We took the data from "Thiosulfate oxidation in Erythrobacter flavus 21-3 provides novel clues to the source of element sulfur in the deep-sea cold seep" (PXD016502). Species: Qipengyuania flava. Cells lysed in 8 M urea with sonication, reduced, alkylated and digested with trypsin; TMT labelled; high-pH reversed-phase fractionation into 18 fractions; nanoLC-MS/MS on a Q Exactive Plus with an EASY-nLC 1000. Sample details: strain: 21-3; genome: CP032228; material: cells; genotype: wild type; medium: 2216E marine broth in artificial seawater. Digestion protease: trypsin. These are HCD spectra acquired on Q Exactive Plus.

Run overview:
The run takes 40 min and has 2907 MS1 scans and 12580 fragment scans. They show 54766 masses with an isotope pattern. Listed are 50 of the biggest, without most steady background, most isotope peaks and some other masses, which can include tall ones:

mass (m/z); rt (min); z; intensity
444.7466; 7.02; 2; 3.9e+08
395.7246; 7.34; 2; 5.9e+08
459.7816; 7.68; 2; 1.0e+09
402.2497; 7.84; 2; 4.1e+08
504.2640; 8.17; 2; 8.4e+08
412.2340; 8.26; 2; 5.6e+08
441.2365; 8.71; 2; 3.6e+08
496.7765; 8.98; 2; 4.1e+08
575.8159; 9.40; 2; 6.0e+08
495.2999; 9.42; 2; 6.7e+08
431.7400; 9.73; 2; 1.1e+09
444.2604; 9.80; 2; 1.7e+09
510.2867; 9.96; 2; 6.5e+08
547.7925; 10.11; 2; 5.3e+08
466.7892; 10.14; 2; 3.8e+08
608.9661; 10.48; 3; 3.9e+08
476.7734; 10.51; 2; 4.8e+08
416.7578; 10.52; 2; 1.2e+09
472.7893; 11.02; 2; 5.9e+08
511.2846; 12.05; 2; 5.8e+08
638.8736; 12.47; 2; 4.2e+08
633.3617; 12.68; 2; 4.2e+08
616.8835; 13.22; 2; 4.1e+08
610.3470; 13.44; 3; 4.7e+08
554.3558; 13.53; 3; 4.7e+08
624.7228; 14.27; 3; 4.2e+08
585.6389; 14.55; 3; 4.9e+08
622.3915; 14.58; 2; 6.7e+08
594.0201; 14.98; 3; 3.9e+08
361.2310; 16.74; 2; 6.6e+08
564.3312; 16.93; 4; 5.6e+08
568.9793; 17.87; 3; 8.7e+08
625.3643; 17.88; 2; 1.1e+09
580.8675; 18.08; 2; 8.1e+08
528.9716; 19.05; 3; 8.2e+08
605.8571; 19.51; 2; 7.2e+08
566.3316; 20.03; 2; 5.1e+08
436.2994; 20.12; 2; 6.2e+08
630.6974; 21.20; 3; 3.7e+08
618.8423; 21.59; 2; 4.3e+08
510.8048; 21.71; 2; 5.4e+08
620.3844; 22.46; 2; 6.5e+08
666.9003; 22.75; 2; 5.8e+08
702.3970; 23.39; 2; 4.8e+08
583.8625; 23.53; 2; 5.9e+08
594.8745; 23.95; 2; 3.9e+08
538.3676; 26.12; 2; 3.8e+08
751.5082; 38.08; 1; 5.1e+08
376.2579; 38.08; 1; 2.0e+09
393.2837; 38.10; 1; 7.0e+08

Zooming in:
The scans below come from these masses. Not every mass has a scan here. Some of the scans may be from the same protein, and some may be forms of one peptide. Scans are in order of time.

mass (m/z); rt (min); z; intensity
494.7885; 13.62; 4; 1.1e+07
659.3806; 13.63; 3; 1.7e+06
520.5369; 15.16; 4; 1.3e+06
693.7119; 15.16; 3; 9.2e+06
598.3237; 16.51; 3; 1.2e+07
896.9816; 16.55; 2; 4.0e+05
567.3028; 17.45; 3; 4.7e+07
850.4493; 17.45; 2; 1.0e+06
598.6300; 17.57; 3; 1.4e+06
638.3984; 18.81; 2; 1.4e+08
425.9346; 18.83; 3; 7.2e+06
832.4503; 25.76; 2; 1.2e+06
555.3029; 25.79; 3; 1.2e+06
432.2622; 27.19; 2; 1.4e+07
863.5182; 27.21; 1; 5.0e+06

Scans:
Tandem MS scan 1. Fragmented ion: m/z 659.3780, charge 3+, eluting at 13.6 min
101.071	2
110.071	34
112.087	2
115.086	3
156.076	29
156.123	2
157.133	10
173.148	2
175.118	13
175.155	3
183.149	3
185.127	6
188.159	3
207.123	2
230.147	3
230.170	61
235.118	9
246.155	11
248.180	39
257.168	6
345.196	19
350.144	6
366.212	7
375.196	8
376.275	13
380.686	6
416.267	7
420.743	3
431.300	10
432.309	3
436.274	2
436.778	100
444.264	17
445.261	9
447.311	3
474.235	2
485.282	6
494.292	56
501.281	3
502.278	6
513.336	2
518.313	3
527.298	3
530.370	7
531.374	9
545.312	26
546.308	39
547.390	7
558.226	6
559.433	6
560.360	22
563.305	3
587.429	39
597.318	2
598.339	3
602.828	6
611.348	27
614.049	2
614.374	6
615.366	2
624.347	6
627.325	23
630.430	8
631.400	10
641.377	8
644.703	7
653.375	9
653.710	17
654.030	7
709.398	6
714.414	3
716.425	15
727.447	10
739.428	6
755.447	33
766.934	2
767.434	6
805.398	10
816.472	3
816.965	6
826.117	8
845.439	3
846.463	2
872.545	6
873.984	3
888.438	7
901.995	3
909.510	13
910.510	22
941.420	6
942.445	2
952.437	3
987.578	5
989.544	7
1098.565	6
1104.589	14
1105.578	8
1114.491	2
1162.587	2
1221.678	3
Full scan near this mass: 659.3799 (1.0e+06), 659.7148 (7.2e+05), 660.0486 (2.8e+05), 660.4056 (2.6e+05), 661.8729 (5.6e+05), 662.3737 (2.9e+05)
Labelled peaks: 376.28 -> y1+ +K(tmt) | 560.36 -> y3+ +PS | 872.55 -> y6+ +GVR | 436.78 -> y6++ | 987.58 -> y7+ +N(deam) | 494.29 -> y7++ | 1221.68 -> y9+ +PH | 611.35 -> y9++ | 766.93 -> y12++ +TPI | 816.47 -> y13++ +V | 345.20 -> b1+ +(tmt)-D | 444.26 -> b2+ +V | 545.31 -> b3+ +T | 755.45 -> b5+ +PI | 1104.59 -> b8+ +PHN(deam) | 485.28 -> y7-H2O++ | 602.83 -> y9-NH3++ | 527.30 -> b3-H2O+ | 624.35 -> b4-H2O+ | 416.27 -> a2+ | 653.38 -> prec-H2O+++ | 653.71 -> prec-NH3+++ | 207.12 -> int. PH-CO | 235.12 -> int. PH | 350.14 -> int. PHN(deam) | 110.07 -> imm(H) | 112.09 -> imm(R-NH3) | 230.17 -> intact tag
Candidate: (tmt)-DVTPIPHN(deam)GVRPSK(tmt) - strong, 90%
Protein: Small ribosomal subunit protein uS11 (rpsK, A0A222EV08, Qipengyuania flava)

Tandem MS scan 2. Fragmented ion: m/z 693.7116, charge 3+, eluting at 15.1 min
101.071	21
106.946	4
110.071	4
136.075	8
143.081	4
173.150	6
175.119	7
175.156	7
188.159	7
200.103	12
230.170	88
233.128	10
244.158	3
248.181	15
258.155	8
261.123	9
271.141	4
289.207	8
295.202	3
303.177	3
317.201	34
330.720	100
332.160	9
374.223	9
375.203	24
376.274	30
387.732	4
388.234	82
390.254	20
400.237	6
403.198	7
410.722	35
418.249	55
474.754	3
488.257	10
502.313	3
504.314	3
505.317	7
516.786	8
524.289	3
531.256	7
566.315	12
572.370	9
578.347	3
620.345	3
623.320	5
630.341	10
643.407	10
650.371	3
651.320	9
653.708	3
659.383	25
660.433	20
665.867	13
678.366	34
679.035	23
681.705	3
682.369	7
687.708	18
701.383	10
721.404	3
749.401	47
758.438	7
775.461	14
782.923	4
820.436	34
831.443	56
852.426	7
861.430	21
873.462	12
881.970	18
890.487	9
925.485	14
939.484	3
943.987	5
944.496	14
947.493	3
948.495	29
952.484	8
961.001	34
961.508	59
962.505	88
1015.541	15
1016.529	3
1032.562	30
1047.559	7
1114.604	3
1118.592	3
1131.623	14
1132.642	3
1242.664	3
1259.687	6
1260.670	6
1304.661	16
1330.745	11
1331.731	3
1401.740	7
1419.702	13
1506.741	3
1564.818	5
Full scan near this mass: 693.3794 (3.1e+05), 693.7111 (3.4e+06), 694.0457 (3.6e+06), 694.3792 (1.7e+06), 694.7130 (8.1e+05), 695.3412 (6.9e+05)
Labelled peaks: 376.27 -> y1+ +K(tmt) | 295.20 -> y3++ +GR | 660.43 -> y4+ +A | 330.72 -> y4++ | 775.46 -> y5+ +D | 388.23 -> y5++ | 890.49 -> y6+ +D | 1032.56 -> y8+ +AA | 516.79 -> y8++ | 1131.62 -> y9+ +V | 566.32 -> y9++ | 1259.69 -> y10+ +Q | 630.34 -> y10++ | 665.87 -> y11++ +A | 701.38 -> y12++ +A | 1564.82 -> y13+ +Y | 782.92 -> y13++ | 831.44 -> y14++ +P | 881.97 -> y15++ +T | 317.20 -> b1+ +(tmt)-S | 418.25 -> b2+ +T | 678.37 -> b4+ +PY | 749.40 -> b5+ +A | 820.44 -> b6+ +A | 948.50 -> b7+ +Q | 1047.56 -> b8+ +V | 1118.59 -> b9+ +A | 1304.66 -> b11+ +AD | 1419.70 -> b12+ +D | 852.43 -> b15++ +AGR | 572.37 -> y3-NH3+ | 643.41 -> y4-NH3+ | 758.44 -> y5-NH3+ | 873.46 -> y6-NH3+ | 944.50 -> y7-NH3+ | 1015.54 -> y8-NH3+ | 1114.60 -> y9-NH3+ | 1242.66 -> y10-NH3+ | 400.24 -> b2-H2O+ | 289.21 -> a1+ | 390.25 -> a2+ | 650.37 -> a4+ | 721.40 -> a5+ | 687.71 -> prec-H2O+++ | 143.08 -> int. AA | 200.10 -> int. AQ | 233.13 -> int. PY-CO | 261.12 -> int. PY | 271.14 -> int. AAQ | 332.16 -> int. PYA | 403.20 -> int. PYAA | 531.26 -> int. PYAAQ | 101.07 -> imm(Q) | 136.08 -> imm(Y) | 230.17 -> intact tag
Candidate: (tmt)-STPYAAQVAADDAGRK(tmt) - very strong, 99%
Protein: Small ribosomal subunit protein uS11 (rpsK, A0A222EV08, Qipengyuania flava)

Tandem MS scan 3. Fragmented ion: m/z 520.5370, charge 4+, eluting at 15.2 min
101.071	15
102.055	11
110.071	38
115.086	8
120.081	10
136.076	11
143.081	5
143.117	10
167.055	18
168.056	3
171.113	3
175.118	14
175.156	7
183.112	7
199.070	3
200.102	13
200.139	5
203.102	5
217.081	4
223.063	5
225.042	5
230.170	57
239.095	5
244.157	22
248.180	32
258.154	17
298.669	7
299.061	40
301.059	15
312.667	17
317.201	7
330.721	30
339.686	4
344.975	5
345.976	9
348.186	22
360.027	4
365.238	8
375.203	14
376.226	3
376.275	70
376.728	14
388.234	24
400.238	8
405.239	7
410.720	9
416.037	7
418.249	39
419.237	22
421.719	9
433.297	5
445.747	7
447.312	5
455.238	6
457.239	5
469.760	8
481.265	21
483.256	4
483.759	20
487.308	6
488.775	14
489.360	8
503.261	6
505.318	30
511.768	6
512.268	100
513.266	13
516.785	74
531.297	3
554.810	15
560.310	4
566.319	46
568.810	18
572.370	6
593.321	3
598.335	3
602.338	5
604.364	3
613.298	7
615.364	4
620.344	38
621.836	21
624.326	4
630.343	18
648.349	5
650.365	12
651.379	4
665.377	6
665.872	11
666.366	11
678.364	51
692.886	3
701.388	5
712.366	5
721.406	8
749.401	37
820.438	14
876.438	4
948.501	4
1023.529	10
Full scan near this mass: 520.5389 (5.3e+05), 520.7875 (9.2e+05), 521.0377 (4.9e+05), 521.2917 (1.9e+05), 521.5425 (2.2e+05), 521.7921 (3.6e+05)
The same neutral mass as scan 2, at another charge and at about the same time. The peaks in common include that scan's y1+, y4++, y5++, y8++, y9++, y10++, y11++ and y12++.
Labelled peaks: 376.28 -> y1+ +K(tmt) | 330.72 -> y4++ +AGR | 388.23 -> y5++ +D | 445.75 -> y6++ +D | 481.27 -> y7++ +A | 516.79 -> y8++ +A | 566.32 -> y9++ +V | 630.34 -> y10++ +Q | 665.87 -> y11++ +A | 701.39 -> y12++ +A | 317.20 -> b1+ +(tmt)-S | 418.25 -> b2+ +T | 678.36 -> b4+ +PY | 749.40 -> b5+ +A | 820.44 -> b6+ +A | 948.50 -> b7+ +Q | 572.37 -> y3-NH3+ | 621.84 -> y10-NH3++ | 400.24 -> b2-H2O+ | 487.31 -> a3+ | 650.37 -> a4+ | 721.41 -> a5+ | 101.07 -> imm(Q) | 136.08 -> imm(Y) | 230.17 -> intact tag
Candidate: (tmt)-STPYAAQVAADDAGRK(tmt) - very strong, 99%
Protein: Small ribosomal subunit protein uS11 (rpsK, A0A222EV08, Qipengyuania flava)

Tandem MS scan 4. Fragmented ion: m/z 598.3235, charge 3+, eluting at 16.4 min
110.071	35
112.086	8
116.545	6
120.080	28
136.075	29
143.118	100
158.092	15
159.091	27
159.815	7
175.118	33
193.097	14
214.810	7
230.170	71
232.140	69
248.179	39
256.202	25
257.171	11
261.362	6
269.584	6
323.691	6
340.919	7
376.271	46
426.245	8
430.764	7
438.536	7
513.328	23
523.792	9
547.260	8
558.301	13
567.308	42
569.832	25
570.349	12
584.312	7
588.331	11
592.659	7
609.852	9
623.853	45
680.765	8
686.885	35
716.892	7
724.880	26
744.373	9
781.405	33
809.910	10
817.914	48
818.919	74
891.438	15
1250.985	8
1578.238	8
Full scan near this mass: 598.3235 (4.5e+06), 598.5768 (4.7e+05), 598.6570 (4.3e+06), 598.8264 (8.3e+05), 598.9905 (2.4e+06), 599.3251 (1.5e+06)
Labelled peaks: 175.12 -> y1+ +R | 232.14 -> y2+ +G | 547.26 -> y4+ +WE | 724.88 -> y11++ | 430.76 -> b4++ | 523.79 -> b6++ +GE | 567.31 -> b7++ +S | 623.85 -> b8++ +L | 716.89 -> b9++ +W | 781.41 -> b10++ +E | 809.91 -> b11++ +G | 158.09 -> y1-NH3+ | 558.30 -> b7-H2O++ | 112.09 -> imm(R-NH3) | 159.09 -> imm(W) | 230.17 -> intact tag
Candidate: (tmt)-DK(tmt)ASGESLWEGR - strong, 95%
Protein: DUF4136 domain-containing protein (EKJ_07310, A0A3T1CFW7, Qipengyuania flava)

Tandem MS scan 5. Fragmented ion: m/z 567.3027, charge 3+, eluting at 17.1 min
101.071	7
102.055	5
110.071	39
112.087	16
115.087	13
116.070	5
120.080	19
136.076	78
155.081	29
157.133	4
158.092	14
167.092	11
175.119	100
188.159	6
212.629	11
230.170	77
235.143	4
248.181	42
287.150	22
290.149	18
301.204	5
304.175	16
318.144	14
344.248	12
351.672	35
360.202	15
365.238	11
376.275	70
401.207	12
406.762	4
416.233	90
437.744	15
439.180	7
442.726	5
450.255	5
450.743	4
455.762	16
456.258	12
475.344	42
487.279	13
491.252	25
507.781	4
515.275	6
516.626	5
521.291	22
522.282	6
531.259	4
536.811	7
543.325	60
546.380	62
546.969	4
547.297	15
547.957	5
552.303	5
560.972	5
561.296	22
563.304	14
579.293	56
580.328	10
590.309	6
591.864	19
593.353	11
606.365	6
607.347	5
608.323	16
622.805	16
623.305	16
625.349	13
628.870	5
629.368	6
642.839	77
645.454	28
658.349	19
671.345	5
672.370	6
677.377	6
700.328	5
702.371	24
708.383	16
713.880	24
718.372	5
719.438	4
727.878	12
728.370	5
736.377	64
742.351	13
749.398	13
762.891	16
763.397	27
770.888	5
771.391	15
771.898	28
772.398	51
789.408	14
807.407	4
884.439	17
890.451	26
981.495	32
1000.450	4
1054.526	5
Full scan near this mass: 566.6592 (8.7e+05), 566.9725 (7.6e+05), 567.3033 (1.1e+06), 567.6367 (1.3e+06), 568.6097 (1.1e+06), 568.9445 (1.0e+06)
Labelled peaks: 175.12 -> y1+ +R | 543.33 -> y5+ | 658.35 -> y6+ +D | 884.44 -> y8+ +PE | 442.73 -> y8++ | 981.50 -> y9+ +P | 491.25 -> y9++ | 642.84 -> y11++ +FR | 301.20 -> b1+ +(tmt)-A | 416.23 -> b2+ +D | 563.30 -> b3+ +F | 360.20 -> b4++ +R | 579.29 -> b8++ | 622.81 -> b9++ +S | 671.35 -> b10++ +P | 727.88 -> b11++ +L | 763.40 -> b12++ +A | 158.09 -> y1-NH3+ | 702.37 -> b4-NH3+ | 561.30 -> prec-H2O+++ | 439.18 -> int. PPED | 102.06 -> imm(E) | 112.09 -> imm(R-NH3) | 120.08 -> imm(F) | 230.17 -> intact tag | 623.31 -> b9++ isotope
Candidate: (tmt)-ADFRPPEDSPLAR - very strong, 99%
Protein: DUF4136 domain-containing protein (EKJ_07310, A0A3T1CFW7, Qipengyuania flava)

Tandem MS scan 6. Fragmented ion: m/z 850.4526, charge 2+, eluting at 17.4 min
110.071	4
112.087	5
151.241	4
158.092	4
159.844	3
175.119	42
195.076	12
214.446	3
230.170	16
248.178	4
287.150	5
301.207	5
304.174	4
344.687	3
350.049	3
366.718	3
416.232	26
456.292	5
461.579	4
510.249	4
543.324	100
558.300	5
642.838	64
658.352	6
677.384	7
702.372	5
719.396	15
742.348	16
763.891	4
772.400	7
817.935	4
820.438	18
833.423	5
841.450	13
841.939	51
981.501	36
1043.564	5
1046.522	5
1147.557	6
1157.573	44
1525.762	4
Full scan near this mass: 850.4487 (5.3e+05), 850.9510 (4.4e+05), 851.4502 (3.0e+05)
The same neutral mass as scan 5, in a different charge state and at about the same time. The peaks in common include scan 5's b1+, b2+, y1+, y5+, y6+, y9+ and y11++.
Labelled peaks: 175.12 -> y1+ +R | 456.29 -> y4+ +PLA | 543.32 -> y5+ +S | 658.35 -> y6+ +D | 981.50 -> y9+ +PPE | 642.84 -> y11++ +FR | 301.21 -> b1+ +(tmt)-A | 416.23 -> b2+ +D | 719.40 -> b4+ +FR | 1157.57 -> b8+ | 158.09 -> y1-NH3+ | 702.37 -> b4-NH3+ | 841.45 -> prec-H2O++ | 841.94 -> prec-NH3++ | 304.17 -> int. FR | 112.09 -> imm(R-NH3) | 230.17 -> intact tag
Candidate: (tmt)-ADFRPPEDSPLAR - very strong, 99%
Protein: DUF4136 domain-containing protein (EKJ_07310, A0A3T1CFW7, Qipengyuania flava)

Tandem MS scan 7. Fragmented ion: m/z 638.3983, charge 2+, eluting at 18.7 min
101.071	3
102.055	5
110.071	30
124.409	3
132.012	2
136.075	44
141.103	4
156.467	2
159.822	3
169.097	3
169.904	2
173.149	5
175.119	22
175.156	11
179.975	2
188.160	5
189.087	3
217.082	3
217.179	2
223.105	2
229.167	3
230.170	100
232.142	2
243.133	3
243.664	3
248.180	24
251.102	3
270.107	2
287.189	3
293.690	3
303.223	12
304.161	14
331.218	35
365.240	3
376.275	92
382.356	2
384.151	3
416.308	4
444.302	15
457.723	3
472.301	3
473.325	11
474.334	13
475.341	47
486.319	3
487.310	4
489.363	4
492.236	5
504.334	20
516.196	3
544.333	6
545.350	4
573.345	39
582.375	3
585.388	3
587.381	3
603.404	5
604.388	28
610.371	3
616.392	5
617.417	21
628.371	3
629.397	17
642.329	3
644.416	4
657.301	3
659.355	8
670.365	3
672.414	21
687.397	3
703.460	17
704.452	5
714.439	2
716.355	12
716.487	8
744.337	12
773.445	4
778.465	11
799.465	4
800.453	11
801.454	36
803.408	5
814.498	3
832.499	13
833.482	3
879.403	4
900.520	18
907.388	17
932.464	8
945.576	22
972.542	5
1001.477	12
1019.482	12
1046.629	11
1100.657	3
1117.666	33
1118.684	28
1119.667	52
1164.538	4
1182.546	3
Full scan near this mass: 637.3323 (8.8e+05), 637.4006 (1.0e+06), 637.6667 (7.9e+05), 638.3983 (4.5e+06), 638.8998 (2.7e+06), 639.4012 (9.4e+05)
Labelled peaks: 376.28 -> y1+ +K(tmt) | 475.34 -> y2+ +V | 604.39 -> y3+ +E | 703.46 -> y4+ +V | 832.50 -> y5+ +E | 945.58 -> y6+ +L | 331.22 -> b1+ +(tmt)-T | 444.30 -> b2+ +L | 573.35 -> b3+ +E | 672.41 -> b4+ +V | 801.45 -> b5+ +E | 900.52 -> b6+ +V | 814.50 -> y5-H2O+ | 303.22 -> a1+ | 416.31 -> a2+ | 545.35 -> a3+ | 644.42 -> a4+ | 629.40 -> prec-H2O++ | 102.06 -> imm(E) | 230.17 -> intact tag
Candidate: (tmt)-TLEVEVK(tmt) - very strong, 99%
Protein: Small ribosomal subunit protein uS11 (rpsK, A0A222EV08, Qipengyuania flava)

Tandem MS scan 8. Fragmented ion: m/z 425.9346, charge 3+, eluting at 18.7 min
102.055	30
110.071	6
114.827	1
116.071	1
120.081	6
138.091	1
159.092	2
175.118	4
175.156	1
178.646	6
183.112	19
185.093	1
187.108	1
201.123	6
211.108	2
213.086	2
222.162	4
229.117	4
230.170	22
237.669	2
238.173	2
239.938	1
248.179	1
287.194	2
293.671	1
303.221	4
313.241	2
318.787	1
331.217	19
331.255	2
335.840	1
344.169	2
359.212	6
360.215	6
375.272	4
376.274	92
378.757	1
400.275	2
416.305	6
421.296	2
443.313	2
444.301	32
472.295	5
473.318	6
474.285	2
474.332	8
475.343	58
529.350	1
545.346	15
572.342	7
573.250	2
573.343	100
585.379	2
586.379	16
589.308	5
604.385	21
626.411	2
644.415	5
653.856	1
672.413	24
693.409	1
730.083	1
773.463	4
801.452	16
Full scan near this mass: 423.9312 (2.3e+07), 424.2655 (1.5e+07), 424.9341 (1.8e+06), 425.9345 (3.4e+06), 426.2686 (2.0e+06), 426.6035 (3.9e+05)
Same neutral mass as scan 7, at another charge and at about the same time. Shared peaks include scan 7's b1+, b2+, b3+, b4+, b5+, y1+, y2+ and y3+.
Labelled peaks: 376.27 -> y1+ +K(tmt) | 475.34 -> y2+ +V | 238.17 -> y2++ | 604.39 -> y3+ +E | 331.22 -> b1+ +(tmt)-T | 444.30 -> b2+ +L | 573.34 -> b3+ +E | 672.41 -> b4+ +V | 801.45 -> b5+ +E | 586.38 -> y3-H2O+ | 303.22 -> a1+ | 416.31 -> a2+ | 545.35 -> a3+ | 644.42 -> a4+ | 773.46 -> a5+ | 201.12 -> int. EV-CO | 211.11 -> int. EV-H2O | 229.12 -> int. EV | 102.06 -> imm(E) | 230.17 -> intact tag
Candidate: (tmt)-TLEVEVK(tmt) - very strong, 99%
Protein: Small ribosomal subunit protein uS11 (rpsK, A0A222EV08, Qipengyuania flava)

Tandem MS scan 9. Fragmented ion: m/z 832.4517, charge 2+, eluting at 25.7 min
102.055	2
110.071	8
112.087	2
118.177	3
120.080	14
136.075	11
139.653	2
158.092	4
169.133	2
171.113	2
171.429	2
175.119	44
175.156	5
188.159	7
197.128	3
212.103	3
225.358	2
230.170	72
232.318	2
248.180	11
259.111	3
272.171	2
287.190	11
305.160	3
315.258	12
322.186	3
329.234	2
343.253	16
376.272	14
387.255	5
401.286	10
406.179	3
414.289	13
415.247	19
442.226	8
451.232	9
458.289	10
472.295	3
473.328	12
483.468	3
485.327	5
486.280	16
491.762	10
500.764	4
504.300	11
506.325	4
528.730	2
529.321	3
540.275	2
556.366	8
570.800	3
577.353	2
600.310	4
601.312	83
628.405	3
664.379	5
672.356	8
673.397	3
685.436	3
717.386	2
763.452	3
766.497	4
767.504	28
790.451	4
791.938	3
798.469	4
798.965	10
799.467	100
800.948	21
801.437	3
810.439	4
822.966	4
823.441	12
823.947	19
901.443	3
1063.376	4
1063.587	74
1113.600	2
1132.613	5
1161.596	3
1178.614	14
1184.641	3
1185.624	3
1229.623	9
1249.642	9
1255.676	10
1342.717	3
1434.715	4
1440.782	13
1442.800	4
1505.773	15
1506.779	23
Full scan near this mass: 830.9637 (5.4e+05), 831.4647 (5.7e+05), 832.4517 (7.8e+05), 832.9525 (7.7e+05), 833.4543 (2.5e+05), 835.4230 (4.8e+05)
Labelled peaks: 175.12 -> y1+ +R | 322.19 -> y2+ +F | 664.38 -> y6+ | 763.45 -> y7+ +V | 1063.59 -> y10+ +AQT | 1178.61 -> y11+ +N(deam) | 1249.64 -> y12+ +A | 287.19 -> b1+ +(tmt)-G | 415.25 -> b2+ +Q | 486.28 -> b3+ +A | 601.31 -> b4+ +N(deam) | 672.36 -> b5+ +A | 901.44 -> b7+ +QT | 1229.62 -> b11+ | 1342.72 -> b12+ +L | 158.09 -> y1-NH3+ | 305.16 -> y2-NH3+ | 1161.60 -> y11-NH3+ | 387.26 -> a2+ | 458.29 -> a3+ | 823.44 -> prec-H2O++ | 823.95 -> prec-NH3++ | 112.09 -> imm(R-NH3) | 120.08 -> imm(F) | 230.17 -> intact tag
Candidate: (tmt)-GQAN(deam)AQTVASALFR - very strong, 99%
Protein: DUF4136 domain-containing protein (EKJ_07310, A0A3T1CFW7, Qipengyuania flava)

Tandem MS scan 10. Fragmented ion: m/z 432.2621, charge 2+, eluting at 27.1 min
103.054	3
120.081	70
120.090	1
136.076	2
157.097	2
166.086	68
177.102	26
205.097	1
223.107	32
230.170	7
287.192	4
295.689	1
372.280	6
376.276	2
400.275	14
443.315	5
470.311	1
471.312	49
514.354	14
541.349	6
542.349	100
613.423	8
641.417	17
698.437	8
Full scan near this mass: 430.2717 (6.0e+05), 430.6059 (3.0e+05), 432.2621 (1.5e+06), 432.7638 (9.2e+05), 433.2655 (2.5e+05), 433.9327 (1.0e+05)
Labelled peaks: 166.09 -> y1+ +F | 223.11 -> y2+ +G | 287.19 -> b1+ +(tmt)-G | 400.28 -> b2+ +L | 471.31 -> b3+ +A | 542.35 -> b4+ +A | 641.42 -> b5+ +V | 698.44 -> b6+ +G | 205.10 -> y2-H2O+ | 372.28 -> a2+ | 443.32 -> a3+ | 514.35 -> a4+ | 613.42 -> a5+ | 157.10 -> int. VG | 120.08 -> imm(F) | 230.17 -> intact tag
Candidate: (tmt)-GLAAVGF - very strong, 99%
Protein: Small ribosomal subunit protein uS11 (rpsK, A0A222EV08, Qipengyuania flava)

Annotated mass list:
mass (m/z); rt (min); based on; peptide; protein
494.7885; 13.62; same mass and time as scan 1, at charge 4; (tmt)-DVTPIPHN(deam)GVRPSK(tmt); rpsK
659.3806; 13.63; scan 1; (tmt)-DVTPIPHN(deam)GVRPSK(tmt); rpsK
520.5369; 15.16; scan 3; (tmt)-STPYAAQVAADDAGRK(tmt); rpsK
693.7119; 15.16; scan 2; (tmt)-STPYAAQVAADDAGRK(tmt); rpsK
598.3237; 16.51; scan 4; (tmt)-DK(tmt)ASGESLWEGR; DUF4136 domain-containing protein (A0A3T1CFW7)
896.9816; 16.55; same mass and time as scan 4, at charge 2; (tmt)-DK(tmt)ASGESLWEGR; DUF4136 domain-containing protein (A0A3T1CFW7)
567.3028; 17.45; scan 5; (tmt)-ADFRPPEDSPLAR; DUF4136 domain-containing protein (A0A3T1CFW7)
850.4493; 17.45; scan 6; (tmt)-ADFRPPEDSPLAR; DUF4136 domain-containing protein (A0A3T1CFW7)
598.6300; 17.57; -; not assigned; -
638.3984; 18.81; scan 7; (tmt)-TLEVEVK(tmt); rpsK
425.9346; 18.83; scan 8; (tmt)-TLEVEVK(tmt); rpsK
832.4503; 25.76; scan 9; (tmt)-GQAN(deam)AQTVASALFR; DUF4136 domain-containing protein (A0A3T1CFW7)
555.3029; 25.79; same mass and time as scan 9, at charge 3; (tmt)-GQAN(deam)AQTVASALFR; DUF4136 domain-containing protein (A0A3T1CFW7)
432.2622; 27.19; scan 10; (tmt)-GLAAVGF; rpsK
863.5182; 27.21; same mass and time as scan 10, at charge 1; (tmt)-GLAAVGF; rpsK

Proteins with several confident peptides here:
- Scans 1, 2, 3, 7, 8 and 10: 4 peptides of Small ribosomal subunit protein uS11 (rpsK, A0A222EV08, Qipengyuania flava). These scans cover residues 58-73, 81-87, 99-105 and 112-125 of its 129 residues.
- Scans 4, 5, 6 and 9: 3 peptides of DUF4136 domain-containing protein (EKJ_07310, A0A3T1CFW7, Qipengyuania flava). These scans cover residues 148-186 of its 202 residues.